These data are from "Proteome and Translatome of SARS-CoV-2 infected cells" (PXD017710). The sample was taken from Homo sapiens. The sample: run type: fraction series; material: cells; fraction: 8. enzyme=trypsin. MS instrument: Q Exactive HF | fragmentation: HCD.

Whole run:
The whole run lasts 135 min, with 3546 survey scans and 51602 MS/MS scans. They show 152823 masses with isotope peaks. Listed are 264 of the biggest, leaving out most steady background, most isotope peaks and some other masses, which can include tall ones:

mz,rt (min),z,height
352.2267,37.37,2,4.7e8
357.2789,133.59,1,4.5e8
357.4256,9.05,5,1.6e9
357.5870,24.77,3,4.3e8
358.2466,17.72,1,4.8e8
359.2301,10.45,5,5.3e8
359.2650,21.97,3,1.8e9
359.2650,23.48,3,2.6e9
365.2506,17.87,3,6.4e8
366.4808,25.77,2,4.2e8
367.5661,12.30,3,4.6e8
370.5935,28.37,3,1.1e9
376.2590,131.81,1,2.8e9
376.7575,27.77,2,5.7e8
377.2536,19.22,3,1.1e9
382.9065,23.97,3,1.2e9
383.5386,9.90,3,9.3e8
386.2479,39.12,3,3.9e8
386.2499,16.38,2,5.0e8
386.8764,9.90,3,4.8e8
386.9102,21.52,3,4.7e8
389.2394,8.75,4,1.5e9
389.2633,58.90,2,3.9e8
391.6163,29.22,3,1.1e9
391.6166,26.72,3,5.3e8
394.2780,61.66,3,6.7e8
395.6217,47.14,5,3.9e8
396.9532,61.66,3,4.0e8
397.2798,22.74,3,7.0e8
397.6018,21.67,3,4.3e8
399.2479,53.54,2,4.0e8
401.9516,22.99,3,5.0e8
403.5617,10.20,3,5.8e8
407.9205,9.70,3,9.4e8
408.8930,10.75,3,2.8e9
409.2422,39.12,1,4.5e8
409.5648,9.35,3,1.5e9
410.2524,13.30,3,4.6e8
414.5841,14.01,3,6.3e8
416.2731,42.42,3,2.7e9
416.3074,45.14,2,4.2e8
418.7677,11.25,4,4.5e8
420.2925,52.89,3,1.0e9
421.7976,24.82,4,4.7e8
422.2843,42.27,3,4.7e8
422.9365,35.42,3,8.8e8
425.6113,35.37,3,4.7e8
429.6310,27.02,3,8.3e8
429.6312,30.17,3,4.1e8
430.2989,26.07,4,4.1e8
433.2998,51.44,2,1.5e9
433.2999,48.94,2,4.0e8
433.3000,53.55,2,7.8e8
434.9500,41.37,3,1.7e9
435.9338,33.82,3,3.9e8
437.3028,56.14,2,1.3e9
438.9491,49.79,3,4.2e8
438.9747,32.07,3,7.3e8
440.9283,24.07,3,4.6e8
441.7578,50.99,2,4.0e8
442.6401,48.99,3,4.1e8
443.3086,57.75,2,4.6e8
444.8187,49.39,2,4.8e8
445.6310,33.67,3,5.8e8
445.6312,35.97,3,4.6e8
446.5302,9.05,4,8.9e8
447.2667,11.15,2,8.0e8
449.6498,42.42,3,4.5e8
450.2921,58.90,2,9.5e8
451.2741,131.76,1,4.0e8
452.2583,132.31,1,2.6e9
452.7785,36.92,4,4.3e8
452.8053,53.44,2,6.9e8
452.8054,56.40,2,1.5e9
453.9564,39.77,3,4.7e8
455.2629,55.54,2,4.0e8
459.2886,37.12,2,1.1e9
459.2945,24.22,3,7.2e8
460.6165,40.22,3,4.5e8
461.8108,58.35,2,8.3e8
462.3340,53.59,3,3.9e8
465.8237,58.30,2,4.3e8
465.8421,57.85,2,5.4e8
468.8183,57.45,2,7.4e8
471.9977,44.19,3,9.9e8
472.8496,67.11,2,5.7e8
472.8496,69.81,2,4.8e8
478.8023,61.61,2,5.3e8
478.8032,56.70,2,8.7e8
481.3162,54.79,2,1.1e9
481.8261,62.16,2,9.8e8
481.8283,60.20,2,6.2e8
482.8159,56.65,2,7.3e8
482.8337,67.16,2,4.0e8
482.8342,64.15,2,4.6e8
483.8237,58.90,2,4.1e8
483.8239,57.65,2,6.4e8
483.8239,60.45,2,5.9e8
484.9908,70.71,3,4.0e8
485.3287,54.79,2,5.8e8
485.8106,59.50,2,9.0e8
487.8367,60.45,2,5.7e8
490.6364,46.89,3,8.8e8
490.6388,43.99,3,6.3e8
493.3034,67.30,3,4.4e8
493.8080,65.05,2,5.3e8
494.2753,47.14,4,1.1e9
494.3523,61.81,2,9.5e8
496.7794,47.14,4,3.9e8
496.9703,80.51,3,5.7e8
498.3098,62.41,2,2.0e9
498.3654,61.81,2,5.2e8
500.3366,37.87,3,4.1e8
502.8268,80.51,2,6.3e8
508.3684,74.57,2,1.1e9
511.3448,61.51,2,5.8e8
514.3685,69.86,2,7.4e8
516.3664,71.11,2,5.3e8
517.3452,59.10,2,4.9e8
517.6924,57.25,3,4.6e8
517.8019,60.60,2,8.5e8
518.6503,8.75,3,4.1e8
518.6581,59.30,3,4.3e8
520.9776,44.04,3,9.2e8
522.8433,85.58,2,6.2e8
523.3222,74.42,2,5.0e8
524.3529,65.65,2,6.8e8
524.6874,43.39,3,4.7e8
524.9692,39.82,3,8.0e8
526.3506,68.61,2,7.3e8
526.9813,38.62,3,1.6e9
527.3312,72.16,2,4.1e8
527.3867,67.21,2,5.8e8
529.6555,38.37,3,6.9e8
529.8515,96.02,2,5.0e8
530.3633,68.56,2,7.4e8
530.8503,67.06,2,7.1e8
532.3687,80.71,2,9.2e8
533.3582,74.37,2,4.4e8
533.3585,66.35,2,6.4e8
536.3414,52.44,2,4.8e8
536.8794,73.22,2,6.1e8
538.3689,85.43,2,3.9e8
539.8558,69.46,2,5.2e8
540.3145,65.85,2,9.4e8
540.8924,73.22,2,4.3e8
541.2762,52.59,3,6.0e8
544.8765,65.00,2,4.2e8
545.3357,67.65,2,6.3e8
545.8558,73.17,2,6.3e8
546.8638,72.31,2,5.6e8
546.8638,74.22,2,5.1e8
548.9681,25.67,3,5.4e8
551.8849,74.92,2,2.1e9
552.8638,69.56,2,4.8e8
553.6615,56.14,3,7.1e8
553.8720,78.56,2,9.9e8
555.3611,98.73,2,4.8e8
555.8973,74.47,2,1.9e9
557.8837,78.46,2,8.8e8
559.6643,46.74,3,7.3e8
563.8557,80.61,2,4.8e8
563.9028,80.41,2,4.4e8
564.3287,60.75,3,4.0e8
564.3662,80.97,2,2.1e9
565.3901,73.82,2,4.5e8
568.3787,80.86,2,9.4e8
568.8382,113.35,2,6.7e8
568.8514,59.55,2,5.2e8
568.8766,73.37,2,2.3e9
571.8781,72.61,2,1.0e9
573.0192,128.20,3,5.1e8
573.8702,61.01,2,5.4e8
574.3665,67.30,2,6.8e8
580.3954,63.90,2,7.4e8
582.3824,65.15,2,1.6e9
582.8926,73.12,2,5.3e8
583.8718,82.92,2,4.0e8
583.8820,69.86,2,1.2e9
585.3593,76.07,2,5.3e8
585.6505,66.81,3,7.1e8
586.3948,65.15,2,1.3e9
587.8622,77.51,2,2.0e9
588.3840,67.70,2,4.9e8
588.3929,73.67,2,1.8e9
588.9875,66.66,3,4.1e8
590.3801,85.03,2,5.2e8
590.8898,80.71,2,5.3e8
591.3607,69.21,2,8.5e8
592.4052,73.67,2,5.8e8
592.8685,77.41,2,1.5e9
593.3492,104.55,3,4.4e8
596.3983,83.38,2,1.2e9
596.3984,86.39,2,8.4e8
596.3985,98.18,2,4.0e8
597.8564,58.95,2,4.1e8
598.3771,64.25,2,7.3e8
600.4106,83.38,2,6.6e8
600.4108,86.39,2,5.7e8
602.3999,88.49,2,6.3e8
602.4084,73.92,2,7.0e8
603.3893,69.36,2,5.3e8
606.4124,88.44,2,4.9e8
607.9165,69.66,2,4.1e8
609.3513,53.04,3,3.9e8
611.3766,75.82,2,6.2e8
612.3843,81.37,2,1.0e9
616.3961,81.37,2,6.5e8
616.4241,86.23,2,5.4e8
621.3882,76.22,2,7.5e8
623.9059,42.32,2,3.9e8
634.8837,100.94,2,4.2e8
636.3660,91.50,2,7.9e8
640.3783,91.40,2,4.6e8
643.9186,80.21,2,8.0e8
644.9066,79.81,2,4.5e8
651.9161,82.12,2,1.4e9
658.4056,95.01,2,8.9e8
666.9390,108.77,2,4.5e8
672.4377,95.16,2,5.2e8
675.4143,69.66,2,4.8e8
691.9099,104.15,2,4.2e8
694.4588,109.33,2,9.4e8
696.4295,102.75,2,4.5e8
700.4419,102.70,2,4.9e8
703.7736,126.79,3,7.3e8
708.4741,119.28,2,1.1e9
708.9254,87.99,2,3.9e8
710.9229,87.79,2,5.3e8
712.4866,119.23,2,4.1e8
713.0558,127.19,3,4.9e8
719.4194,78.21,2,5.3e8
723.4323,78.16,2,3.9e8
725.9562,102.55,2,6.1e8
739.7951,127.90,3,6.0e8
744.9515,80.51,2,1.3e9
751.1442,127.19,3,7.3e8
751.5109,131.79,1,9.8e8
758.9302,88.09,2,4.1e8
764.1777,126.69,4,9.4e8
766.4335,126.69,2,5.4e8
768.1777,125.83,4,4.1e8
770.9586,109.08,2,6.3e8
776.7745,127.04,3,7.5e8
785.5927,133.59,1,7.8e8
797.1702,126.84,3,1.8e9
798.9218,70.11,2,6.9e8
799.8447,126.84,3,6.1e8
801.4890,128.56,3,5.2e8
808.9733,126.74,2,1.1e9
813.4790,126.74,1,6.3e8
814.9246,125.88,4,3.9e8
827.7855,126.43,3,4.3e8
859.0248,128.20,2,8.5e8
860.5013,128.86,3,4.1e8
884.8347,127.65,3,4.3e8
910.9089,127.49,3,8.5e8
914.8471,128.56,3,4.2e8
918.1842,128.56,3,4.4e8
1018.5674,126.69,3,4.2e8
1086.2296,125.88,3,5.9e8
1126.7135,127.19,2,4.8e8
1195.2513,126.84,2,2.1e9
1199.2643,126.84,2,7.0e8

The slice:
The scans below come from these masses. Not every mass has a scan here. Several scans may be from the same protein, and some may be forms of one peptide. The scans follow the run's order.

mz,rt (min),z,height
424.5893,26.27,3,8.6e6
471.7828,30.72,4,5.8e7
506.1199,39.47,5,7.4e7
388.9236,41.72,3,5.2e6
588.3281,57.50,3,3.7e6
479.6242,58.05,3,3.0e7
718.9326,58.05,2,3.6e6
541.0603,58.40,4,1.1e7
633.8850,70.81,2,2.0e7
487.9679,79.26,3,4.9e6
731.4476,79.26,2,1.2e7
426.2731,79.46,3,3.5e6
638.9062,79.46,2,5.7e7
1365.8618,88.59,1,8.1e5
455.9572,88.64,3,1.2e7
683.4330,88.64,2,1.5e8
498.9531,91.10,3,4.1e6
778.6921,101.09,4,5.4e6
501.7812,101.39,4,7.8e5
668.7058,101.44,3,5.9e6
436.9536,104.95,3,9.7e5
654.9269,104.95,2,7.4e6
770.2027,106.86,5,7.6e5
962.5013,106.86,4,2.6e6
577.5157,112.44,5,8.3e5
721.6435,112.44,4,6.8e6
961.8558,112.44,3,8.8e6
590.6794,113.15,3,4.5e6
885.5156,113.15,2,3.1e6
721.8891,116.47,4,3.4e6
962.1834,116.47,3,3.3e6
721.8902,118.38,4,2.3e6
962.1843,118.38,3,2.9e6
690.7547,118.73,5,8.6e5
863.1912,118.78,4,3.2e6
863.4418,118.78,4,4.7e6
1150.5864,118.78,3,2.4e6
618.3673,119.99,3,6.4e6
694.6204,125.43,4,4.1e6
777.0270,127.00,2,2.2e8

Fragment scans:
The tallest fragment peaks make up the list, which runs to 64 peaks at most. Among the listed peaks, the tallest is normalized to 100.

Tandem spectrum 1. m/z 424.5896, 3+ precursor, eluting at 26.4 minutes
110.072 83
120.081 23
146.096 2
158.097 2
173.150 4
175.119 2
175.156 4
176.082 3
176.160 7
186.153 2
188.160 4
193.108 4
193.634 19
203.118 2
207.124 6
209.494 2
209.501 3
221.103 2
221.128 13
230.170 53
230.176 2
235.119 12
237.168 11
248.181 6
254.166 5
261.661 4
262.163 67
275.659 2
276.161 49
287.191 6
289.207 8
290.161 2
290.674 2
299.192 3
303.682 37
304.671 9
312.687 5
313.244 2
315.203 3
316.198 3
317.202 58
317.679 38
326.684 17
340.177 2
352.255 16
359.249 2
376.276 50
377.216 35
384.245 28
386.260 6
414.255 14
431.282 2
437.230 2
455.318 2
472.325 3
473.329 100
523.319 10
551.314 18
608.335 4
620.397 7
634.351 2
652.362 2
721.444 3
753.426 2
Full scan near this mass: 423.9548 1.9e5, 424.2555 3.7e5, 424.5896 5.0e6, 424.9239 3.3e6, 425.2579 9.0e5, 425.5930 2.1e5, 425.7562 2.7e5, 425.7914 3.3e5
Likeliest peptide: [+229.1629]-SPHTFPK[+229.1629] - 0.99
Source protein: Polypeptide N-acetylgalactosaminyltransferase 6 (GALNT6, Q8NCL4)
Ion assignments: y_2 (473.329); H immonium (110.072); b_1 (317.202); intact tag (230.170); y_1 (376.276); b_3++ (276.161); b_4-H2O++ (317.679); F immonium (120.081); b_3 (551.314); b_4++ (326.684); b_2 (414.255); internal PH (235.119); y_2++ (237.168); a_3 (523.319); a_1 (289.207); y_3 (620.397); a_2 (386.260); internal PH-CO (207.124); y_4 (721.444); b_4-H2O (634.351); y_2-H2O (455.318); b_4 (652.362); y_1-NH3 (359.249)

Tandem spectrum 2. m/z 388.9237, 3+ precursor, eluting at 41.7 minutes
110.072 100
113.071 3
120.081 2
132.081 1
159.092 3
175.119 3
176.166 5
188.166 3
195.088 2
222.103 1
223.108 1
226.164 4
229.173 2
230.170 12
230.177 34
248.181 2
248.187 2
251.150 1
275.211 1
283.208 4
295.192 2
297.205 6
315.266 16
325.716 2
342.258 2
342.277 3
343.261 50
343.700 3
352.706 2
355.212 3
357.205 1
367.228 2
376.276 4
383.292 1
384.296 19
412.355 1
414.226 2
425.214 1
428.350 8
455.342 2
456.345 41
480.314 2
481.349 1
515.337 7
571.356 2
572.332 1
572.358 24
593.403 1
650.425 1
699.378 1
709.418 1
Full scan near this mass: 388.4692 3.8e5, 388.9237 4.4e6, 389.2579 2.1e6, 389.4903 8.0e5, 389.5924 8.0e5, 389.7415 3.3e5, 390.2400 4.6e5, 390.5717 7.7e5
Likeliest peptide: not identified

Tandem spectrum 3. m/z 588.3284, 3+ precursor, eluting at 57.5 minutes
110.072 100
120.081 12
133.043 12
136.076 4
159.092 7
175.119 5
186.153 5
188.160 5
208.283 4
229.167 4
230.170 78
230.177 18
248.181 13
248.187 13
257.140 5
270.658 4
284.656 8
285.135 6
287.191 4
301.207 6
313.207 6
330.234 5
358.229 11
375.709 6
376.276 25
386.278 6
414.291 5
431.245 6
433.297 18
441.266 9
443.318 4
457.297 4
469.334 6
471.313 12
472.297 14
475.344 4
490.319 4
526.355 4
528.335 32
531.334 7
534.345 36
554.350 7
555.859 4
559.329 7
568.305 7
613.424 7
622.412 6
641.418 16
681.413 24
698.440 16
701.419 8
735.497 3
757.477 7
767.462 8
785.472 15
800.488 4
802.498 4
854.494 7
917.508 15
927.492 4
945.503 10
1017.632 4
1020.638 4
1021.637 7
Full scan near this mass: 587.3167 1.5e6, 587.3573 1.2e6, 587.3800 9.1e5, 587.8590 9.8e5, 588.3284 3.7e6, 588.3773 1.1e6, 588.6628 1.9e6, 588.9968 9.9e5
Likeliest peptide: [+229.1629]-GALGLGSC[+57.0215]HFTGK[+229.1629] - 0.99
Source protein: Polypeptide N-acetylgalactosaminyltransferase 6 (GALNT6, Q8NCL4)
Ion assignments: H immonium (110.072); intact tag (230.170); y_3 (534.345); b_4 (528.335); y_1 (376.276); y_4 (681.413); y_2 (433.297); b_6 (698.440); b_5 (641.418); a_8 (917.508); b_7 (785.472); C(cam) immonium (133.043); b_3 (471.313); F immonium (120.081); b_2 (358.229); b_8 (945.503); b_7-H2O (767.462); a_7 (757.477); a_5 (613.424); internal HF (285.135); internal HF-CO (257.140); a_2 (330.234); b_1 (287.191); b_8-H2O (927.492); a_3 (443.318)

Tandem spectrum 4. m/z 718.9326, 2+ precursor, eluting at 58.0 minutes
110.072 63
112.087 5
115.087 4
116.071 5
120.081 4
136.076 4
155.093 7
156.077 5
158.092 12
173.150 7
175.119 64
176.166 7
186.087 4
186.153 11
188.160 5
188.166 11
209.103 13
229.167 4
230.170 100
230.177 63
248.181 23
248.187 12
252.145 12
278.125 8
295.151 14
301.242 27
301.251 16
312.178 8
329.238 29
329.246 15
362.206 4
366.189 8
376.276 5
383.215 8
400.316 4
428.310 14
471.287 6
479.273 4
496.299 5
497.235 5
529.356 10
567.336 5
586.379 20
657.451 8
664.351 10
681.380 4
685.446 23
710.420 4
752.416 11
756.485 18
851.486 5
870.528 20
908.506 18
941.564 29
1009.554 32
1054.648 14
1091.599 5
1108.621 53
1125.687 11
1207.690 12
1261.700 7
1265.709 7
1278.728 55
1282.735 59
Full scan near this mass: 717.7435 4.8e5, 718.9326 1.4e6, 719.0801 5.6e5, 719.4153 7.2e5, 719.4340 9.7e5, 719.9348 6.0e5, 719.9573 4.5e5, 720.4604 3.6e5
Likeliest peptide: [+229.1629]-VVTGVANALAHR - 0.99
Source protein: Hemoglobin fetal subunit beta (P02081, Bos taurus) (or a close relative), a common contaminant
Ion assignments: intact tag (230.170); y_1 (175.119); H immonium (110.072); y_11 (1108.621); y_10 (1009.554); b_1 (329.238); b_8 (941.564); a_1 (301.242); b_5 (685.446); b_4 (586.379); b_7 (870.528); b_6 (756.485); y_9 (908.506); y_2-NH3 (295.151); b_2 (428.310); b_9 (1054.648); internal AH (209.103); y_1-NH3 (158.092); b_10 (1125.687); y_7 (752.416); y_6-NH3 (664.351); b_3 (529.356); y_2 (312.178); a_5 (657.451); y_3 (383.215); y_3-NH3 (366.189); R-NH3 immonium (112.087); y_4 (496.299); y_11-NH3 (1091.599); y_5 (567.336); y_8 (851.486); y_4-NH3 (479.273); precursor-NH3++ (710.420); y_6 (681.380); internal AN (186.087); a_2 (400.316)

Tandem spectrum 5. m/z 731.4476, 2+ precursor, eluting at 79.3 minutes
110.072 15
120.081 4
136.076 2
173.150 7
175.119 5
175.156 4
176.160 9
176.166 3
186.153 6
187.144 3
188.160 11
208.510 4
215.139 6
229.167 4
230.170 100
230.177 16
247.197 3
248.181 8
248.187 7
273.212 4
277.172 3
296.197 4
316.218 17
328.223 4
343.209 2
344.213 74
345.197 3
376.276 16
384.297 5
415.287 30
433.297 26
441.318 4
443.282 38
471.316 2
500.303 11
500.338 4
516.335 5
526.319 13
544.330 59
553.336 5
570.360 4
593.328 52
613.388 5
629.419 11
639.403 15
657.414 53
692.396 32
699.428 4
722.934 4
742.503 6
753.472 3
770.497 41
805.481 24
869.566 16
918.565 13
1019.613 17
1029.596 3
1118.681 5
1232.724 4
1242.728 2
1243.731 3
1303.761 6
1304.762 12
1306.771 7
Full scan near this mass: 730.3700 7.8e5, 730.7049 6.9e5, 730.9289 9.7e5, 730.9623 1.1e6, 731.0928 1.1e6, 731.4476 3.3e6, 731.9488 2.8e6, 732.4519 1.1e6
Likeliest peptide: [+229.1629]-NVTLLVC[+57.0215]GK[+229.1629] - 0.99
Source protein: Na(+)/H(+) exchange regulatory cofactor NHE-RF3 (PDZK1, Q5T2W1) (or a close relative)
Ion assignments: intact tag (230.170); b_1 (344.213); b_3 (544.330); b_4 (657.414); y_3 (593.328); b_5 (770.497); b_2 (443.282); y_4 (692.396); a_2 (415.287); y_2 (433.297); y_5 (805.481); a_1 (316.218); y_7 (1019.613); b_6 (869.566); y_1 (376.276); b_4-H2O (639.403); y_6 (918.565); b_3-H2O (526.319); a_4 (629.419); internal TL (215.139); a_5 (742.503); y_8 (1118.681); a_3 (516.335); internal TLL (328.223); precursor-NH3++ (722.934); b_7 (1029.596); internal TL-CO (187.144); b_5-NH3 (753.472)

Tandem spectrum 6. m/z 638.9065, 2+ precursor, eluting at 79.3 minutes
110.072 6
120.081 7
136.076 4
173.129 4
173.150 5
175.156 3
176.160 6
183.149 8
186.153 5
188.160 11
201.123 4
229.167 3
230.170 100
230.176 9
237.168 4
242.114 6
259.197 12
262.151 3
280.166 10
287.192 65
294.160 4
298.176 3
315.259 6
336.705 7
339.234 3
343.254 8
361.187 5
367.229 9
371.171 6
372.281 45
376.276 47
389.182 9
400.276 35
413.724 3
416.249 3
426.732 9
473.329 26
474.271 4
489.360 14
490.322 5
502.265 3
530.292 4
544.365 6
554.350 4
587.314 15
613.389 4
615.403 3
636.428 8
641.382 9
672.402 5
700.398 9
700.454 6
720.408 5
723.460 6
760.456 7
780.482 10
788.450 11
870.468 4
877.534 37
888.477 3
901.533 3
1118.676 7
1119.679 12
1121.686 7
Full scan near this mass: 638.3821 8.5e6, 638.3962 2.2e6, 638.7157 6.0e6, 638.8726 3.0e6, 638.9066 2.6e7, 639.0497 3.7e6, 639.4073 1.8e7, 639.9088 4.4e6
Likeliest peptide: [+229.1629]-GLPGSFIK[+229.1629] - 0.99
Source protein: Na(+)/H(+) exchange regulatory cofactor NHE-RF3 (PDZK1, Q5T2W1) (or a close relative)
Ion assignments: intact tag (230.170); b_1 (287.192); y_1 (376.276); a_2 (372.281); y_6 (877.534); b_2 (400.276); y_2 (489.360); a_1 (259.197); b_6 (788.450); y_5 (780.482); b_5 (641.382); internal PGSF (389.182); y_3 (636.428); a_6 (760.456); F immonium (120.081); y_4 (723.460); internal PGS (242.114); b_4 (554.350); a_5 (613.389); b_7 (901.533); internal PGSFI (502.265)

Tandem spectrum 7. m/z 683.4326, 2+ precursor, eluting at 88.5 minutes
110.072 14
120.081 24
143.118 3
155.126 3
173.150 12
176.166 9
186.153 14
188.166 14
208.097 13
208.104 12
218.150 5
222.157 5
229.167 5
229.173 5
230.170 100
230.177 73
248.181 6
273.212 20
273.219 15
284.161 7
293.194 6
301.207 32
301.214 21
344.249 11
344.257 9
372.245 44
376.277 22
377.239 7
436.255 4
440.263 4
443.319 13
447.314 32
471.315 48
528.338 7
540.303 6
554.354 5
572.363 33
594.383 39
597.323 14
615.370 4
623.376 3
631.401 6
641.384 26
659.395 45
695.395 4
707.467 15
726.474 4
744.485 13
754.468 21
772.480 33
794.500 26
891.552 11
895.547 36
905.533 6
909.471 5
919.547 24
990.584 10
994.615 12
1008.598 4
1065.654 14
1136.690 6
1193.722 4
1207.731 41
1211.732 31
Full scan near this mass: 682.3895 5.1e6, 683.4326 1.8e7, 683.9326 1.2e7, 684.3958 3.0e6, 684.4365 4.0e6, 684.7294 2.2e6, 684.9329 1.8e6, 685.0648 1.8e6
Likeliest peptide: [+229.1629]-AAVTSLFAK[+229.1629] - 0.99
Source protein: Hemoglobin fetal subunit beta (P02081, Bos taurus) (or a close relative), a common contaminant
Ion assignments: intact tag (230.170); b_3 (471.315); b_5 (659.395); b_2 (372.245); y_3 (594.383); y_6 (895.547); b_6 (772.480); b_4 (572.363); b_1 (301.207); y_2 (447.314); y_5 (794.500); b_5-H2O (641.384); b_7 (919.547); F immonium (120.081); y_1 (376.277); b_6-H2O (754.468); a_1 (273.212); y_4 (707.467); y_8 (1065.654); a_3 (443.319); a_6 (744.485); y_7 (994.615); a_2 (344.249); a_7 (891.552); b_8 (990.584); a_5 (631.401); b_4-H2O (554.354)

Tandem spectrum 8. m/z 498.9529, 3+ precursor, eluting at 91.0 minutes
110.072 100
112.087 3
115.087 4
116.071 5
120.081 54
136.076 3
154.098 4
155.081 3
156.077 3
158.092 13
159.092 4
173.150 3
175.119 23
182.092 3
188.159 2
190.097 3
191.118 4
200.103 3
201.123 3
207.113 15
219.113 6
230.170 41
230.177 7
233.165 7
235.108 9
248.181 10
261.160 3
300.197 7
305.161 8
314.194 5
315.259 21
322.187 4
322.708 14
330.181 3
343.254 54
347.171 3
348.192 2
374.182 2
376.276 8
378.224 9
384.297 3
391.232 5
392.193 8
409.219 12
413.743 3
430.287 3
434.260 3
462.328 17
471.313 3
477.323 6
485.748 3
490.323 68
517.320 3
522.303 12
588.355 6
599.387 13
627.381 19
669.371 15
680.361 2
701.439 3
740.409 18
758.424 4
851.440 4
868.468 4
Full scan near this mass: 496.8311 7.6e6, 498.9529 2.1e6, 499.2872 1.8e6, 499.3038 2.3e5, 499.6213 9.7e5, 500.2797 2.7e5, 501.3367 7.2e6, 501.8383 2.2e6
Likeliest peptide: [+229.1629]-LFHQAFISFR - 0.99
Source protein: ATP-dependent RNA helicase SUPV3L1, mitochondrial (SUPV3L1, Q8IYB8)
Ion assignments: H immonium (110.072); b_2 (490.323); b_1 (343.254); F immonium (120.081); intact tag (230.170); y_1 (175.119); a_1 (315.259); b_3 (627.381); y_6 (740.409); a_2 (462.328); y_5 (669.371); internal SF-CO (207.113); a_3 (599.387); y_1-NH3 (158.092); y_3 (409.219); y_4 (522.303); internal SF (235.108); b_4++ (378.224); y_2-NH3 (305.161); y_3-NH3 (392.193); internal FI-CO (233.165); internal AF (219.113); b_3++ (314.194); y_7-NH3 (851.440); internal AF-CO (191.118); y_2 (322.187); y_7 (868.468); R-NH3 immonium (112.087); internal QA (200.103); internal FI (261.160); b_5++ (413.743); internal FIS-H2O (330.181); internal IS (201.123); internal QAF (347.171); internal FIS (348.192)

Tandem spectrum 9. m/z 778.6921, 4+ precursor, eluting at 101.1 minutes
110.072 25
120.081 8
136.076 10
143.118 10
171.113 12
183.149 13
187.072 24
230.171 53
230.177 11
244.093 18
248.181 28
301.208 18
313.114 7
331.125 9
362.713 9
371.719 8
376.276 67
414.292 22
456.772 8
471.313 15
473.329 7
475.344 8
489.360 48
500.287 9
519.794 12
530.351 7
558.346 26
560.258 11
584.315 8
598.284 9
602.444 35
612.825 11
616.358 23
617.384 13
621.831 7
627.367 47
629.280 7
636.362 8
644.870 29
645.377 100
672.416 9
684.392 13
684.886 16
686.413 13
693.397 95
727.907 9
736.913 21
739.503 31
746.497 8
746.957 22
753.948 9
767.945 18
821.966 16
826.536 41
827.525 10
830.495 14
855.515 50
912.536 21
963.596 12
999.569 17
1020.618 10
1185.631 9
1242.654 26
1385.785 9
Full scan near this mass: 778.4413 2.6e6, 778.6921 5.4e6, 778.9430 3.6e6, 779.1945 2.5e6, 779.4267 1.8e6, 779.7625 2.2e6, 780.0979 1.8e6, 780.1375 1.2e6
Likeliest peptide: [+229.1629]-AIGSSPLGSGEGLLGLSPGPNGHSHLLK[+229.1629] at M+1 - 0.99
Source protein: Isoform 2 of Ribonucleoprotein PTB-binding 1 (RAVER1, Q8IY67-2) (or a close relative)
Ion assignments: b_5 (645.377); y_11++ (693.397); y_1 (376.276); intact tag (230.171); b_7 (855.515); y_2 (489.360); b_5-H2O (627.367); y_5 (826.536); y_3 (602.444); y_4 (739.503); y_10++ (644.870); b_4 (558.346); b_12 (1242.654); H immonium (110.072); internal GE (187.072); y_9++ (616.358); b_2 (414.292); y_12++ (736.913); b_8 (912.536); b_1 (301.208); internal GEG (244.093); b_9 (999.569); y_14++ (821.966); y_11-NH3++ (684.886); b_3 (471.313); y_11-H2O++ (684.392); a_5 (617.384); y_6 (963.596); internal IG (171.113); internal PGPNGH (560.258); a_7 (827.525); y_7 (1020.618); internal IG-CO (143.118); internal GSGE (331.125); y_11 (1385.785); y_12-H2O++ (727.907); b_11 (1185.631); y_10-NH3++ (636.362); a_4 (530.351)

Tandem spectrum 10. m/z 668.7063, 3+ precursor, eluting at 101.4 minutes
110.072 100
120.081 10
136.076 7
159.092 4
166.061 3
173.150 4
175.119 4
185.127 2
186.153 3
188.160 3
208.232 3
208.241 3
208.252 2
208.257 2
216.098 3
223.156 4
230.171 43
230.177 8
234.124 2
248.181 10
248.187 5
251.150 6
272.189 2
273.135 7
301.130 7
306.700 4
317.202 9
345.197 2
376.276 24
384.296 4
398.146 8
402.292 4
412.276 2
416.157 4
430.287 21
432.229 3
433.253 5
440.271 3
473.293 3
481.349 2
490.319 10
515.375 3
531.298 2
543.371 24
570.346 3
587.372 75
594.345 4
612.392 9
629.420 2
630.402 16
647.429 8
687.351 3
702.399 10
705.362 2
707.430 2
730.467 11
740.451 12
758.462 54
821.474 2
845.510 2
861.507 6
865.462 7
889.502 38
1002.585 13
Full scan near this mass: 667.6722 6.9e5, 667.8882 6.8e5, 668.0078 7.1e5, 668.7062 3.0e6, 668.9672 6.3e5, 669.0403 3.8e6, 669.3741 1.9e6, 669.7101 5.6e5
Likeliest peptide: [+229.1629]-SLLSQMLHYDPNK[+229.1629] - 0.99
Source protein: Cyclin-dependent kinase 2 (CDK2, P24941)
Ion assignments: H immonium (110.072); y_3 (587.372); b_5 (758.462); intact tag (230.171); b_6 (889.502); y_1 (376.276); b_3 (543.371); b_2 (430.287); b_4 (630.402); b_7 (1002.585); b_5-H2O (740.451); a_5 (730.467); y_2 (490.319); y_4 (702.399); b_4-H2O (612.392); b_1 (317.202); Y immonium (136.076); internal HY-CO (273.135); y_5 (865.462); internal HY (301.130); internal LH (251.150); a_6 (861.507); internal HYD (416.157); internal LH-CO (223.156); a_2 (402.292); internal SQ (216.098); y_3-NH3 (570.346); y_2-NH3 (473.293); a_3 (515.375); b_2-H2O (412.276)

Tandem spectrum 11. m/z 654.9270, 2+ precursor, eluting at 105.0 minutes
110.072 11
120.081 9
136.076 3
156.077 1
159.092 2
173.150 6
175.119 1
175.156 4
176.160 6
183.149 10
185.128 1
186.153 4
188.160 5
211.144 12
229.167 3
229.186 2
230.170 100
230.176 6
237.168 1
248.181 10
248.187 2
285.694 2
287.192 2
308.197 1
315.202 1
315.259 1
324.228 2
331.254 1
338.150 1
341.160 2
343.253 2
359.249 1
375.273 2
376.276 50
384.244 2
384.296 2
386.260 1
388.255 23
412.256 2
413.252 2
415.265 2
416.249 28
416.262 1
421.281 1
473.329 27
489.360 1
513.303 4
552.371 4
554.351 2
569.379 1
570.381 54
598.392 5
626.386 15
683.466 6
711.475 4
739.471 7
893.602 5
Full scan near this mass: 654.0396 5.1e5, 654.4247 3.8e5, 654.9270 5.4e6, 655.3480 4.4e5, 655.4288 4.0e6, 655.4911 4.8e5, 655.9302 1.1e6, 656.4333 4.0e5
Likeliest peptide: [+229.1629]-WPLLPPK[+229.1629] - 0.99
Source protein: ATP-dependent RNA helicase SUPV3L1, mitochondrial (SUPV3L1, Q8IYB8)
Ion assignments: intact tag (230.170); y_3 (570.381); y_1 (376.276); b_1 (416.249); y_2 (473.329); a_1 (388.255); b_3 (626.386); internal PL (211.144); internal PL-CO (183.149); b_4 (739.471); y_4 (683.466); a_3 (598.392); y_6 (893.602); a_4 (711.475); y_3-H2O (552.371); b_2 (513.303); internal PLL (324.228); W immonium (159.092); internal PLLP (421.281); internal LPP (308.197); y_1-NH3 (359.249)

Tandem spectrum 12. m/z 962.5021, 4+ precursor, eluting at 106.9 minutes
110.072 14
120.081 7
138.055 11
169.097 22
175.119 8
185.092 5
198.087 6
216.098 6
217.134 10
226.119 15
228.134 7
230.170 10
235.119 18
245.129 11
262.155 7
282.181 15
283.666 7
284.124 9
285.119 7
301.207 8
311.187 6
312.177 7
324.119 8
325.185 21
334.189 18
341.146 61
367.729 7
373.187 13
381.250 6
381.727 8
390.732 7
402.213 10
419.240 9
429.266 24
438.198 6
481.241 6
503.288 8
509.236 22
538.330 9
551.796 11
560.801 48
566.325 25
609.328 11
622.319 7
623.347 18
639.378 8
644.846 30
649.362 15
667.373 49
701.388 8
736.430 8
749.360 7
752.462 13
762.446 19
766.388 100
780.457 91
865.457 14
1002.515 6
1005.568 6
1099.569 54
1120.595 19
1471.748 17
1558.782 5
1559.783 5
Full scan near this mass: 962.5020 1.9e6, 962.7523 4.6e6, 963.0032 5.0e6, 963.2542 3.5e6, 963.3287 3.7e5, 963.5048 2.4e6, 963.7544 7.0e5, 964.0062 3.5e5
Likeliest peptide: [+229.1629]-AQHTLPQDPAIVQSSLGSASASPFQPHVPYSPFR - 0.99
Source protein: Protein LSM14 homolog B (LSM14B, Q9BX40)
Ion assignments: y_6 (766.388); b_5 (780.457); internal PQD (341.146); y_9 (1099.569); b_4 (667.373); b_8++ (560.801); b_10++ (644.846); b_3 (566.325); b_2 (429.266); internal PQDPA (509.236); internal PA (169.097); b_4-H2O++ (325.185); b_8 (1120.595); b_5-H2O (762.446); internal PH (235.119); b_4++ (334.189); y_12 (1471.748); internal PQ (226.119); b_4-H2O (649.362); internal PAI (282.181); H immonium (110.072); y_7 (865.457); a_5 (752.462); internal PFQ (373.187); b_8-H2O++ (551.796); b_9++ (609.328); y_4-NH3++ (245.129); y_3-NH3 (402.213); intact tag (230.170); y_3 (419.240); internal DPA (284.124); a_3 (538.330); a_4 (639.378); b_11++ (701.388); b_5-H2O++ (381.727); b_7++ (503.288); y_1 (175.119); b_1 (301.207); y_6-NH3 (749.360); F immonium (120.081); b_5++ (390.732); internal VQ (228.134); b_3++ (283.666); internal PQDPAI (622.319); internal QS (216.098); y_8 (1002.515); internal PQDP (438.198); internal QS-H2O (198.087); b_7 (1005.568); internal PAIV (381.250); y_13 isotope (1559.783); internal SP (185.092); y_13 (1558.782)

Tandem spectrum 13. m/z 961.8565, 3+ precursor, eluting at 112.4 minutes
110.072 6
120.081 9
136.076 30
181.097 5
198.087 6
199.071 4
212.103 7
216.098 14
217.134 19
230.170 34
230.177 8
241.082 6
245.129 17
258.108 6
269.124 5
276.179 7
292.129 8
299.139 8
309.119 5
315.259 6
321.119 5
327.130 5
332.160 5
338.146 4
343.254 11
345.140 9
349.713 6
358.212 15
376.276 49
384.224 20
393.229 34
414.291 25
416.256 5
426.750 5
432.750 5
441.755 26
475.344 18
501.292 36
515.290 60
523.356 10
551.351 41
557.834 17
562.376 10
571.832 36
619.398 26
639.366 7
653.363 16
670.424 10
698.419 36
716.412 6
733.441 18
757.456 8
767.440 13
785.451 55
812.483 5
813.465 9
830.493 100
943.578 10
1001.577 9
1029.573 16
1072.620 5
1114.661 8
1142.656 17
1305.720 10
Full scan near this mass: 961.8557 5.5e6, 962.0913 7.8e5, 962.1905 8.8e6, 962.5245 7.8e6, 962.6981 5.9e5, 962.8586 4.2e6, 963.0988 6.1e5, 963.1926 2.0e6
Likeliest peptide: [+229.1629]-LAHFSPFLYYQSQELPNGSVK[+229.1629] - 0.99
Source protein: Na(+)/H(+) exchange regulatory cofactor NHE-RF3 (PDZK1, Q5T2W1) (or a close relative)
Ion assignments: y_6 (830.493); b_7++ (515.290); b_5 (785.451); y_1 (376.276); b_3 (551.351); b_8++ (571.832); b_4 (698.419); intact tag (230.170); b_5++ (393.229); Y immonium (136.076); y_4 (619.398); b_6++ (441.755); b_2 (414.291); b_5-H2O++ (384.224); internal PF-CO (217.134); y_5 (733.441); y_2 (475.344); internal PF (245.129); b_8 (1142.656); b_9++ (653.363); b_7 (1029.573); internal PFL (358.212); internal QS (216.098); b_5-H2O (767.440); b_1 (343.254); b_9 (1305.720); y_7 (943.578); y_3 (562.376); a_3 (523.356); a_4 (670.424); a_7 (1001.577); F immonium (120.081); y_6-NH3 (813.465); internal SQE (345.140); internal YQ (292.129); a_8 (1114.661); a_5 (757.456); internal PN (212.103); b_3++ (276.179); y_5-NH3 (716.412); internal QE (258.108); a_1 (315.259); internal QS-H2O (198.087); b_4++ (349.713); H immonium (110.072); internal SQE-H2O (327.130); y_8 (1072.620); internal FSP (332.160); internal PNG (269.124); b_6-H2O++ (432.750); y_6-H2O (812.483)

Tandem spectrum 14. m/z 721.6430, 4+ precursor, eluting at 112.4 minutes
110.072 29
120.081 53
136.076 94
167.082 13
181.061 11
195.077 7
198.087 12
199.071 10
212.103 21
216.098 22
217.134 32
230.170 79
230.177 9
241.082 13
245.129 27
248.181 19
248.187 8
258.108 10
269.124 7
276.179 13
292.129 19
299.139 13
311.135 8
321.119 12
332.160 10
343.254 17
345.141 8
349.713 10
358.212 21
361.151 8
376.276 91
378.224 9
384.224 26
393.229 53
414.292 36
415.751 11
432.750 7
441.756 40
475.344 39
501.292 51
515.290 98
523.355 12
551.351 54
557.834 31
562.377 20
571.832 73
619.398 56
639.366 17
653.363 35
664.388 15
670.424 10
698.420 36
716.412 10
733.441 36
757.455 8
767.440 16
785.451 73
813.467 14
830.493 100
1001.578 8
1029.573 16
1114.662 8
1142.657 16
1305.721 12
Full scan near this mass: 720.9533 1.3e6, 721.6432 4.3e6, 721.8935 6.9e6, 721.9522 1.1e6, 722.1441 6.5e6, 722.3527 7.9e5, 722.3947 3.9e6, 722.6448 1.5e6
The same neutral mass as scan 13, in a different charge state and at about the same time. The peaks in common include scan 13's b_9, b_9++, y_1, y_2, y_3, y_4, y_5 and y_6.
Likeliest peptide: [+229.1629]-LAHFSPFLYYQSQELPNGSVK[+229.1629] - 0.99
Source protein: Na(+)/H(+) exchange regulatory cofactor NHE-RF3 (PDZK1, Q5T2W1) (or a close relative)
Ion assignments: y_6 (830.493); b_7++ (515.290); Y immonium (136.076); y_1 (376.276); intact tag (230.170); b_5 (785.451); b_8++ (571.832); y_4 (619.398); b_3 (551.351); F immonium (120.081); b_5++ (393.229); b_6++ (441.756); y_2 (475.344); y_5 (733.441); b_4 (698.420); b_2 (414.292); b_9++ (653.363); internal PF-CO (217.134); H immonium (110.072); internal PF (245.129); b_5-H2O++ (384.224); internal QS (216.098); internal PN (212.103); internal PFL (358.212); y_3 (562.377); internal YQ (292.129); b_1 (343.254); b_5-H2O (767.440); b_7 (1029.573); b_8 (1142.657); y_6-NH3 (813.467); b_3++ (276.179); b_9 (1305.721); a_3 (523.355); internal QS-H2O (198.087); y_6++ (415.751); internal FSP (332.160); a_4 (670.424); internal QE (258.108); y_5-NH3 (716.412); b_4++ (349.713); internal SQE (345.141); a_7 (1001.578); a_8 (1114.662); a_5 (757.455); b_6-H2O++ (432.750); internal PNG (269.124)

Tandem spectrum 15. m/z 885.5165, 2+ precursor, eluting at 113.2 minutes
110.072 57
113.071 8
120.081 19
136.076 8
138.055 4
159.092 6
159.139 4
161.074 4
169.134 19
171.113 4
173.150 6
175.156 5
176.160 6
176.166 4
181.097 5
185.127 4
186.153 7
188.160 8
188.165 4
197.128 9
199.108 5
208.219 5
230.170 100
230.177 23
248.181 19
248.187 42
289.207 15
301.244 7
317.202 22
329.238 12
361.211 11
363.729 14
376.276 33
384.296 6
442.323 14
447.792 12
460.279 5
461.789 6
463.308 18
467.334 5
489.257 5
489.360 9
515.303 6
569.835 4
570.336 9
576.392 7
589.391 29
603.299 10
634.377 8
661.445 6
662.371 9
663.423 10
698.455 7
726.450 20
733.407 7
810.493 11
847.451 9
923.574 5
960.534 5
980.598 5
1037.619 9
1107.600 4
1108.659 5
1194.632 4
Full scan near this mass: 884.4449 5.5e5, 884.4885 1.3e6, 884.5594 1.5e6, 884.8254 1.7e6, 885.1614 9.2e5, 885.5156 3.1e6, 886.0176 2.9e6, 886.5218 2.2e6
Likeliest peptide: [+229.1629]-SPTFAGGLFSISK[+229.1629] - 0.99
Source protein: Polypeptide N-acetylgalactosaminyltransferase 6 (GALNT6, Q8NCL4)
Ion assignments: intact tag (230.170); y_1 (376.276); b_1 (317.202); F immonium (120.081); y_2 (463.308); a_1 (289.207); y_5 (810.493); y_4 (663.423); b_7 (847.451); y_8 (1037.619); b_4 (662.371); a_4 (634.377); y_3 (576.392); b_5 (733.407); b_3 (515.303); b_8 (960.534); y_9 (1108.659); y_6 (923.574); y_7 (980.598); b_9 (1107.600); b_10 (1194.632)

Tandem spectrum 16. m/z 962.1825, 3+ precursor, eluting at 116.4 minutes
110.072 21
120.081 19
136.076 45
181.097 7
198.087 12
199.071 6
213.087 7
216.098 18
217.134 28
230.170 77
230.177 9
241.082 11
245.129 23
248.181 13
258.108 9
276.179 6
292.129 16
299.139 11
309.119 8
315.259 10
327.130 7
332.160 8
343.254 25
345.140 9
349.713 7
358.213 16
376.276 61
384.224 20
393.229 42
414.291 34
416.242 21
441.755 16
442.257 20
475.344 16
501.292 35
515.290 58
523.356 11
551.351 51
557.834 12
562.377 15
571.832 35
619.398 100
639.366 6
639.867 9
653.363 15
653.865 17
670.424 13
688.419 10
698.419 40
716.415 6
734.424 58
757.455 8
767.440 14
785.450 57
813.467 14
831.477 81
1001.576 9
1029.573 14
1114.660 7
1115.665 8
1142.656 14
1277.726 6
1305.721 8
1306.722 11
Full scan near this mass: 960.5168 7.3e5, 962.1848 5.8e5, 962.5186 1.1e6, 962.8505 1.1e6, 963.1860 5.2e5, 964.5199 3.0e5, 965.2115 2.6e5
Compared with scan 13, this peptide measures about 0.98 Da heavier. The peaks in common include scan 13's b_8, b_8++, b_9, b_9++, y_1, y_2, y_3 and y_4. Shifted by that mass: that scan's y_5 to 734.424, y_6 to 831.477.
Likeliest peptide: [+229.1629]-LAHFSPFLYYQSQELPN[+0.9840]GSVK[+229.1629] - 0.99
Source protein: Na(+)/H(+) exchange regulatory cofactor NHE-RF3 (PDZK1, Q5T2W1) (or a close relative)
Ion assignments: y_4 (619.398); y_6 (831.477); intact tag (230.170); y_1 (376.276); b_7++ (515.290); y_5 (734.424); b_5 (785.450); b_3 (551.351); Y immonium (136.076); b_5++ (393.229); b_4 (698.419); b_8++ (571.832); b_2 (414.291); internal PF-CO (217.134); b_1 (343.254); internal PF (245.129); H immonium (110.072); y_6++ (416.242); b_5-H2O++ (384.224); F immonium (120.081); internal QS (216.098); b_9++ isotope (653.865); b_6++ (441.755); internal PFL (358.213); internal YQ (292.129); y_2 (475.344); b_9++ (653.363); y_3 (562.377); b_5-H2O (767.440); b_7 (1029.573); y_6-H2O (813.467); b_8 (1142.656); a_4 (670.424); internal QS-H2O (198.087); b_9 isotope (1306.722); a_3 (523.356); a_1 (315.259); internal SQE (345.140); a_7 (1001.576); internal QE (258.108); b_9 (1305.721); internal FSP (332.160); a_8 isotope (1115.665); a_5 (757.455); internal PN[+0.9840] (213.087); a_8 (1114.660); b_4++ (349.713); internal SQE-H2O (327.130); b_3++ (276.179); a_9 (1277.726); y_5-H2O (716.415)

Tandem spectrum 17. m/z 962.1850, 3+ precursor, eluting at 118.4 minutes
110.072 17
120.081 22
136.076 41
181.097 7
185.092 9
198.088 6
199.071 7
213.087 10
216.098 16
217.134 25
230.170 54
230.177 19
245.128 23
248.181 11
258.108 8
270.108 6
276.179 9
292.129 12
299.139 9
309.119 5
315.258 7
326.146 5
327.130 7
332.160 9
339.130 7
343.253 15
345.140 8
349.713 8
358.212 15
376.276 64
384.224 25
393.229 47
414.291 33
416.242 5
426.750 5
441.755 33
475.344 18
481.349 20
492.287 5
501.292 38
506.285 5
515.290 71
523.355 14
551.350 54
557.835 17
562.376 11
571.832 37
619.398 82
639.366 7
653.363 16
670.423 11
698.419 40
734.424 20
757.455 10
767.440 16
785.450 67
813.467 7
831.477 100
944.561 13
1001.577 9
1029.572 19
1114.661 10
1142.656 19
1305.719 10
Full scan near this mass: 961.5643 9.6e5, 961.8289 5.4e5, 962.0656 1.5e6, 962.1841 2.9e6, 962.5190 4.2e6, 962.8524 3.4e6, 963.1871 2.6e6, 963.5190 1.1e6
Same precursor as scan 16, but 2 min later. The peaks in common include that scan's b_9++, y_1, y_2, y_3, y_4, y_5, y_6 and y_6++.
Likeliest peptide: [+229.1629]-LAHFSPFLYYQSQELPN[+0.9840]GSVK[+229.1629] - 0.99
Source protein: Na(+)/H(+) exchange regulatory cofactor NHE-RF3 (PDZK1, Q5T2W1) (or a close relative)
Ion assignments: y_6 (831.477); y_4 (619.398); b_7++ (515.290); b_5 (785.450); y_1 (376.276); intact tag (230.170); b_3 (551.350); b_5++ (393.229); Y immonium (136.076); b_4 (698.419); b_8++ (571.832); b_6++ (441.755); b_2 (414.291); b_5-H2O++ (384.224); internal PF-CO (217.134); internal PF (245.128); F immonium (120.081); y_5 (734.424); b_7 (1029.572); b_8 (1142.656); y_2 (475.344); H immonium (110.072); internal QS (216.098); b_5-H2O (767.440); b_9++ (653.363); b_1 (343.253); internal PFL (358.212); a_3 (523.355); y_7 (944.561); internal YQ (292.129); a_4 (670.423); y_3 (562.376); internal PN[+0.9840] (213.087); a_8 (1114.661); a_5 (757.455); b_9 (1305.719); internal SP (185.092); a_7 (1001.577); b_3++ (276.179); internal FSP (332.160); internal SQE (345.140); b_4++ (349.713); internal QE (258.108); a_1 (315.258); y_6-H2O (813.467); internal SQE-H2O (327.130); internal QS-H2O (198.088); internal PN[+0.9840]G (270.108); b_7-H2O++ (506.285); y_6++ (416.242)

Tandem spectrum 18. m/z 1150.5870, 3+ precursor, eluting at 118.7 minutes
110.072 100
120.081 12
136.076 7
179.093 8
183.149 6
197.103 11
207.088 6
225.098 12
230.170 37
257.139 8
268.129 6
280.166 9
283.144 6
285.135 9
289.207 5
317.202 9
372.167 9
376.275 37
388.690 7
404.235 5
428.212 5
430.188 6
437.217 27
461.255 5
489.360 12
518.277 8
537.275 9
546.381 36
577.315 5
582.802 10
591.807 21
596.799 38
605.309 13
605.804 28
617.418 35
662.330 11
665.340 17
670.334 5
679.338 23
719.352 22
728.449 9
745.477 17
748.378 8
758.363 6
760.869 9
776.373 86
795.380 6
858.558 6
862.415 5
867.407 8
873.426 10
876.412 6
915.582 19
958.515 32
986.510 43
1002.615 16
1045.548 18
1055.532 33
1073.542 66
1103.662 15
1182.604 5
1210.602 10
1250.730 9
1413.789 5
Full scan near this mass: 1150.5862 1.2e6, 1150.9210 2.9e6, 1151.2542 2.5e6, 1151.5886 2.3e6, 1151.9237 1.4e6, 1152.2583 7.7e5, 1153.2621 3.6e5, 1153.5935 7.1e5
Likeliest peptide: [+229.1629]-SSGGSGGGPLSHFYSGSPTSYFTSGLQAGLK[+229.1629] - 0.99
Source protein: Isoform 2 of Ribonucleoprotein PTB-binding 1 (RAVER1, Q8IY67-2)
Ion assignments: H immonium (110.072); b_8 (776.373); b_11 (1073.542); b_10 (986.510); b_12-H2O++ (596.799); y_1 (376.275); intact tag (230.170); y_3 (546.381); y_4 (617.418); b_11-H2O (1055.532); a_10 (958.515); b_12++ (605.804); b_13++ (679.338); b_7 (719.352); y_7 (915.582); a_11 (1045.548); y_5 (745.477); y_8 (1002.615); y_9 (1103.662); b_5 (605.309); y_2 (489.360); F immonium (120.081); internal SH (225.098); b_6 (662.330); internal SH-CO (197.103); b_12 (1210.602); b_9 (873.426); internal SHF (372.167); internal HF (285.135); b_1 (317.202); b_14++ (760.869); y_10 (1250.730); y_5-NH3 (728.449); internal HF-CO (257.139); a_8 (748.378); b_17-H2O++ (867.407); b_4 (518.277); Y immonium (136.076); b_17++ (876.412); y_6 (858.558); b_8-H2O (758.363); b_15-H2O++ (795.380); internal SH-H2O (207.088); a_5 (577.315); b_2 (404.235); b_13-H2O++ (670.334); y_11 (1413.789); b_3 (461.255); a_12 (1182.604); a_1 (289.207)

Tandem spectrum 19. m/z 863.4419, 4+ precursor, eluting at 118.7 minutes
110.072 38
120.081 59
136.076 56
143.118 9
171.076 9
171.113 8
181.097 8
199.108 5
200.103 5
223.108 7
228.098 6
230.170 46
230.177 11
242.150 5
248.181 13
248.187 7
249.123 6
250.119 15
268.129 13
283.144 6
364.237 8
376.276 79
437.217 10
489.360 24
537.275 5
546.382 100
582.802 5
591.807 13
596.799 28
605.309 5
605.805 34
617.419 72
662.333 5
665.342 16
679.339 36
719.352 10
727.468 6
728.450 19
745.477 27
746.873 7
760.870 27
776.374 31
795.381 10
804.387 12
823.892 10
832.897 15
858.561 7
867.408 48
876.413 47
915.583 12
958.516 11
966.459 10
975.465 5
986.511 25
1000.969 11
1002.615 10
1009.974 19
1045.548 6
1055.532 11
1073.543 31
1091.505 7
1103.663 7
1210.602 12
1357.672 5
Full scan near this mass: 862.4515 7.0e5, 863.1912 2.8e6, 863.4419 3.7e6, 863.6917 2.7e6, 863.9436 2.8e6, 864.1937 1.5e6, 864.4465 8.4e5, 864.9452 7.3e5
Likeliest peptide: [+229.1629]-SSGGSGGGPLSHFYSGSPTSYFTSGLQAGLK[+229.1629] at M+1 - 0.99
Source protein: Isoform 2 of Ribonucleoprotein PTB-binding 1 (RAVER1, Q8IY67-2)
Ion assignments: y_3 (546.382); y_1 (376.276); y_4 (617.419); F immonium (120.081); Y immonium (136.076); b_17-H2O++ (867.408); b_17++ (876.413); intact tag (230.170); H immonium (110.072); b_13++ (679.339); b_12++ (605.805); b_11 (1073.543); b_8 (776.374); b_12-H2O++ (596.799); y_5 (745.477); b_14++ (760.870); b_10 (986.511); y_2 (489.360); b_20-H2O++ (1009.974); y_5-NH3 (728.450); b_16++ (832.897); b_15++ (804.387); b_12 (1210.602); y_7 (915.583); b_11-H2O (1055.532); a_10 (958.516); b_16-H2O++ (823.892); y_8 (1002.615); b_7 (719.352); b_15-H2O++ (795.381); b_19-H2O++ (966.459); internal GL-CO (143.118); internal GL (171.113); internal PT-H2O (181.097); y_6 (858.561); b_21-H2O++ (1091.505); y_9 (1103.663); internal FT (249.123); a_11 (1045.548); b_6 (662.333); internal LQ (242.150); internal QA (200.103); internal PT (199.108); b_5 (605.309); b_13 (1357.672); b_19++ (975.465)

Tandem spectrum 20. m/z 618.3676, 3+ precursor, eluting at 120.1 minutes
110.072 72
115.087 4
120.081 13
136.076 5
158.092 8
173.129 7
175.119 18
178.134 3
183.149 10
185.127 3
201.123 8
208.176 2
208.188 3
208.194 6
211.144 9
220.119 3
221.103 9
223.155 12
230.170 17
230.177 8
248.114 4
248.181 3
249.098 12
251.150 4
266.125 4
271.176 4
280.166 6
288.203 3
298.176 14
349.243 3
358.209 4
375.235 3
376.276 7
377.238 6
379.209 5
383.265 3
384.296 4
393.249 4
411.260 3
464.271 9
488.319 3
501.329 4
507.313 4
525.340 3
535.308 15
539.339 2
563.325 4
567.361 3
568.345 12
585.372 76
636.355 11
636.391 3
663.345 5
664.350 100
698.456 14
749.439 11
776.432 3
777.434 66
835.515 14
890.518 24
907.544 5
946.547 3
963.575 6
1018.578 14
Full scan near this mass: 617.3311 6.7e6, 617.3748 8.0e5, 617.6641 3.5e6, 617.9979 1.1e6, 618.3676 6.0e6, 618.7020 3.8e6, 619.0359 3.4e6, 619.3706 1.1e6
Likeliest peptide: [+229.1629]-FSAELIQHIPLSLR - 0.99
Source protein: ATP-dependent RNA helicase SUPV3L1, mitochondrial (SUPV3L1, Q8IYB8)
Ion assignments: b_4 (664.350); y_5 (585.372); H immonium (110.072); b_5 (777.434); b_6 (890.518); y_1 (175.119); intact tag (230.170); b_3 (535.308); y_6 (698.456); b_7 (1018.578); y_7 (835.515); internal PLS (298.176); F immonium (120.081); y_5-NH3 (568.345); internal HI-CO (223.155); a_4 (636.355); a_5 (749.439); internal IP-CO (183.149); internal IP (211.144); b_2 (464.271); y_1-NH3 (158.092); internal LS (201.123); internal LS-CO (173.129); b_1 (377.238); internal PLS-H2O (280.166); y_8 (963.575); internal IQH (379.209); internal HI (251.150); y_3-NH3 (358.209); y_2-NH3 (271.176); a_3 (507.313); internal QH (266.125); internal IPLS (411.260); y_8-NH3 (946.547); y_2 (288.203); y_5-H2O (567.361); y_3 (375.235); a_1 (349.243); y_4 (488.319)

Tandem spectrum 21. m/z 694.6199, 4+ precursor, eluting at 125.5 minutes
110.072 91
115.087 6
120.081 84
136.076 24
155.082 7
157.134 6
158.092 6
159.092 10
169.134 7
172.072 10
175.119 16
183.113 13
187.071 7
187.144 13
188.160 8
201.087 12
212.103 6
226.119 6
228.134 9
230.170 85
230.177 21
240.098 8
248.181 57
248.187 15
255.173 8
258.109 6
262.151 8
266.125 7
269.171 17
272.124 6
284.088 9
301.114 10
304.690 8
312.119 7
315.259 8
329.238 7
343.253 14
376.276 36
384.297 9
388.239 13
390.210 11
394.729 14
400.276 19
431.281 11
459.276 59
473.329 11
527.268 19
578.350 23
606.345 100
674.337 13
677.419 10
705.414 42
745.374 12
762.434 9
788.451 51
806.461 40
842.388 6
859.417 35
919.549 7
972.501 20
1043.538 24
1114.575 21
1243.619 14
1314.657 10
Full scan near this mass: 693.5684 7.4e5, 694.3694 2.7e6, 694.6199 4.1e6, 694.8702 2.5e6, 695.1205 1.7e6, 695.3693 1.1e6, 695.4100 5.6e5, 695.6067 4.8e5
Likeliest peptide: [+229.1629]-GTAFVTLLNGEQAEAAINAFHQSR at M+1 - 0.95
Source protein: Isoform 2 of Ribonucleoprotein PTB-binding 1 (RAVER1, Q8IY67-2) (or a close relative)
Ion assignments: b_4 (606.345); H immonium (110.072); intact tag (230.170); F immonium (120.081); b_3 (459.276); b_6-H2O (788.451); b_5 (705.414); b_6 (806.461); y_7 (859.417); y_9 (1043.538); a_4 (578.350); y_10 (1114.575); y_8 (972.501); y_4 (527.268); y_1 (175.119); y_11 (1243.619); b_2 (388.239); y_5 (674.337); internal AE (201.087); y_6 (745.374); a_3 (431.281); y_3 (390.210); internal NGE (301.114); y_12 (1314.657); a_5 (677.419); internal NG (172.072); internal LN (228.134); internal EQ-H2O (240.098); y_2 (262.151); internal GE (187.071); internal HQ (266.125); b_7 (919.549); internal AEA (272.124); internal EQ (258.109); y_7-NH3 (842.388); y_1-NH3 (158.092)

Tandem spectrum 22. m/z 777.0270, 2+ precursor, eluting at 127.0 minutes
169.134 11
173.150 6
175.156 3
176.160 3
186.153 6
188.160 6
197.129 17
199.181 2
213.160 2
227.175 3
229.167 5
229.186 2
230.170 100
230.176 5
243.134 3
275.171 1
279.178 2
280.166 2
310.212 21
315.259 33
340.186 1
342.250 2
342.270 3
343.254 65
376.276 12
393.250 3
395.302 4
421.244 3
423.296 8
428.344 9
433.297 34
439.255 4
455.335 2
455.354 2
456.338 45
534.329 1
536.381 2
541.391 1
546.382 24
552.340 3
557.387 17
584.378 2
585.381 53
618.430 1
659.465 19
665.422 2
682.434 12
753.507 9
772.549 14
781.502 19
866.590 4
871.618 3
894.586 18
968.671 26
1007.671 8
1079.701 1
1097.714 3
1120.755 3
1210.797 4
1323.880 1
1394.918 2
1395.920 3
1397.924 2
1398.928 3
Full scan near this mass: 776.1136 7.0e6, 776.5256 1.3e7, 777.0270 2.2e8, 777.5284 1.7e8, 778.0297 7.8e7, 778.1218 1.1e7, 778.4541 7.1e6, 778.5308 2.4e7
Likeliest peptide: [+229.1629]-LLEPVLLLGK[+229.1629] - 0.99
Source protein: Small ribosomal subunit protein uS9 (RPS16, P62249)
Ion assignments: intact tag (230.170); b_1 (343.254); b_3 (585.381); b_2 (456.338); y_2 (433.297); a_1 (315.259); y_7 (968.671); y_3 (546.382); internal PVL (310.212); y_4 (659.465); b_5 (781.502); b_6 (894.586); a_3 (557.387); internal PV (197.129); y_5 (772.549); y_1 (376.276); b_4 (682.434); internal PV-CO (169.134); a_5 (753.507); a_2 (428.344); internal PVLL (423.296); b_7 (1007.671); internal LEPV (439.255); a_6 (866.590); y_9 (1210.797); internal LL (227.175); y_8 (1097.714); y_6 (871.618); b_8 (1120.755); internal LE (243.134); internal LL-CO (199.181); internal PVLLL (536.381); internal VL (213.160); internal LEP (340.186); y_8-H2O (1079.701)

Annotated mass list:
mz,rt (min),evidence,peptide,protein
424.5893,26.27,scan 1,[+229.1629]-SPHTFPK[+229.1629],GALNT6
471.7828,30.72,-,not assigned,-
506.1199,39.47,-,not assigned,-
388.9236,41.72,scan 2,not assigned,-
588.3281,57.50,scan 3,[+229.1629]-GALGLGSC[+57.0215]HFTGK[+229.1629],GALNT6
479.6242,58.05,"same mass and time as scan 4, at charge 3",[+229.1629]-VVTGVANALAHR,"Hemoglobin fetal subunit beta (P02081) of Bos taurus (or a close relative), a contaminant"
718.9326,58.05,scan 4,[+229.1629]-VVTGVANALAHR,"Hemoglobin fetal subunit beta (P02081) of Bos taurus (or a close relative), a contaminant"
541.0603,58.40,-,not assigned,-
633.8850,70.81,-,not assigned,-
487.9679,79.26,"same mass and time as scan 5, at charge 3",[+229.1629]-NVTLLVC[+57.0215]GK[+229.1629],PDZK1 (or a close relative)
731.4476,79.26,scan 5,[+229.1629]-NVTLLVC[+57.0215]GK[+229.1629],PDZK1 (or a close relative)
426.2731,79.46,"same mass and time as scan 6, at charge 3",[+229.1629]-GLPGSFIK[+229.1629],PDZK1 (or a close relative)
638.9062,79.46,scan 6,[+229.1629]-GLPGSFIK[+229.1629],PDZK1 (or a close relative)
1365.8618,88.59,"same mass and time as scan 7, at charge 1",[+229.1629]-AAVTSLFAK[+229.1629],"Hemoglobin fetal subunit beta (P02081) of Bos taurus (or a close relative), a contaminant"
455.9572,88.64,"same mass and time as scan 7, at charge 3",[+229.1629]-AAVTSLFAK[+229.1629],"Hemoglobin fetal subunit beta (P02081) of Bos taurus (or a close relative), a contaminant"
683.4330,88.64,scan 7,[+229.1629]-AAVTSLFAK[+229.1629],"Hemoglobin fetal subunit beta (P02081) of Bos taurus (or a close relative), a contaminant"
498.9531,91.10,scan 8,[+229.1629]-LFHQAFISFR,SUPV3L1
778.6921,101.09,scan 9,[+229.1629]-AIGSSPLGSGEGLLGLSPGPNGHSHLLK[+229.1629] at M+1,RAVER1 (or a close relative)
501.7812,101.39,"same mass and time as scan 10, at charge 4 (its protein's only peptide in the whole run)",[+229.1629]-SLLSQMLHYDPNK[+229.1629],CDK2 (rests on one peptide)
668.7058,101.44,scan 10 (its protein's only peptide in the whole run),[+229.1629]-SLLSQMLHYDPNK[+229.1629],CDK2 (rests on one peptide)
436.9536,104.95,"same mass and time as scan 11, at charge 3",[+229.1629]-WPLLPPK[+229.1629],SUPV3L1
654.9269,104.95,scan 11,[+229.1629]-WPLLPPK[+229.1629],SUPV3L1
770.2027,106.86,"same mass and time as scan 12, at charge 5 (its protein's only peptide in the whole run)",[+229.1629]-AQHTLPQDPAIVQSSLGSASASPFQPHVPYSPFR,LSM14B (rests on one peptide)
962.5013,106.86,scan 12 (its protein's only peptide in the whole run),[+229.1629]-AQHTLPQDPAIVQSSLGSASASPFQPHVPYSPFR,LSM14B (rests on one peptide)
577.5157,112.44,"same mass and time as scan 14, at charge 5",[+229.1629]-LAHFSPFLYYQSQELPNGSVK[+229.1629],PDZK1 (or a close relative)
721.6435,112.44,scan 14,[+229.1629]-LAHFSPFLYYQSQELPNGSVK[+229.1629],PDZK1 (or a close relative)
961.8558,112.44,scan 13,[+229.1629]-LAHFSPFLYYQSQELPNGSVK[+229.1629],PDZK1 (or a close relative)
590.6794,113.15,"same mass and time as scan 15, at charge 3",[+229.1629]-SPTFAGGLFSISK[+229.1629],GALNT6
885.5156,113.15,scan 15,[+229.1629]-SPTFAGGLFSISK[+229.1629],GALNT6
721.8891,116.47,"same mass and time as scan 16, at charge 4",[+229.1629]-LAHFSPFLYYQSQELPN[+0.9840]GSVK[+229.1629],PDZK1 (or a close relative)
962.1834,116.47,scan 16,[+229.1629]-LAHFSPFLYYQSQELPN[+0.9840]GSVK[+229.1629],PDZK1 (or a close relative)
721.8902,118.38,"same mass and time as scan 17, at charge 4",[+229.1629]-LAHFSPFLYYQSQELPN[+0.9840]GSVK[+229.1629],PDZK1 (or a close relative)
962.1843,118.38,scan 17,[+229.1629]-LAHFSPFLYYQSQELPN[+0.9840]GSVK[+229.1629],PDZK1 (or a close relative)
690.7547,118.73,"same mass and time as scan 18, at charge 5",[+229.1629]-SSGGSGGGPLSHFYSGSPTSYFTSGLQAGLK[+229.1629],RAVER1
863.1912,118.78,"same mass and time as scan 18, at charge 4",[+229.1629]-SSGGSGGGPLSHFYSGSPTSYFTSGLQAGLK[+229.1629],RAVER1
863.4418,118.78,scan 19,[+229.1629]-SSGGSGGGPLSHFYSGSPTSYFTSGLQAGLK[+229.1629] at M+1,RAVER1
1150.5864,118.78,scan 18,[+229.1629]-SSGGSGGGPLSHFYSGSPTSYFTSGLQAGLK[+229.1629],RAVER1
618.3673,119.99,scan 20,[+229.1629]-FSAELIQHIPLSLR,SUPV3L1
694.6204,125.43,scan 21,[+229.1629]-GTAFVTLLNGEQAEAAINAFHQSR at M+1,RAVER1 (or a close relative)
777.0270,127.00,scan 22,[+229.1629]-LLEPVLLLGK[+229.1629],RPS16

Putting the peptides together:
- Scans 1, 3 and 15: 3 peptides of Polypeptide N-acetylgalactosaminyltransferase 6 (GALNT6, Q8NCL4). These scans cover residues 351-363, 413-419 and 559-571 of its 622 residues.
- Scans 4 and 7: 2 peptides of Hemoglobin fetal subunit beta (P02081, Bos taurus), a common contaminant. These scans cover residues 8-16 and 132-143 of its 145 residues.
- Scans 5, 6, 13, 14, 16 and 17: 3 peptides of Na(+)/H(+) exchange regulatory cofactor NHE-RF3 (PDZK1, Q5T2W1). These scans cover residues 330-350, 397-404 and 449-457 of its 519 residues. Each could also come from a close relative.
- Scans 8, 11 and 20: 3 peptides of ATP-dependent RNA helicase SUPV3L1, mitochondrial (SUPV3L1, Q8IYB8). These scans cover residues 119-128, 556-569 and 614-620 of its 786 residues.
- Scans 9, 18, 19 and 21: 3 peptides of Isoform 2 of Ribonucleoprotein PTB-binding 1 (RAVER1, Q8IY67-2). These scans cover residues 94-117, 627-657 and 664-691 of its 739 residues. 2 of the peptides could also come from a close relative.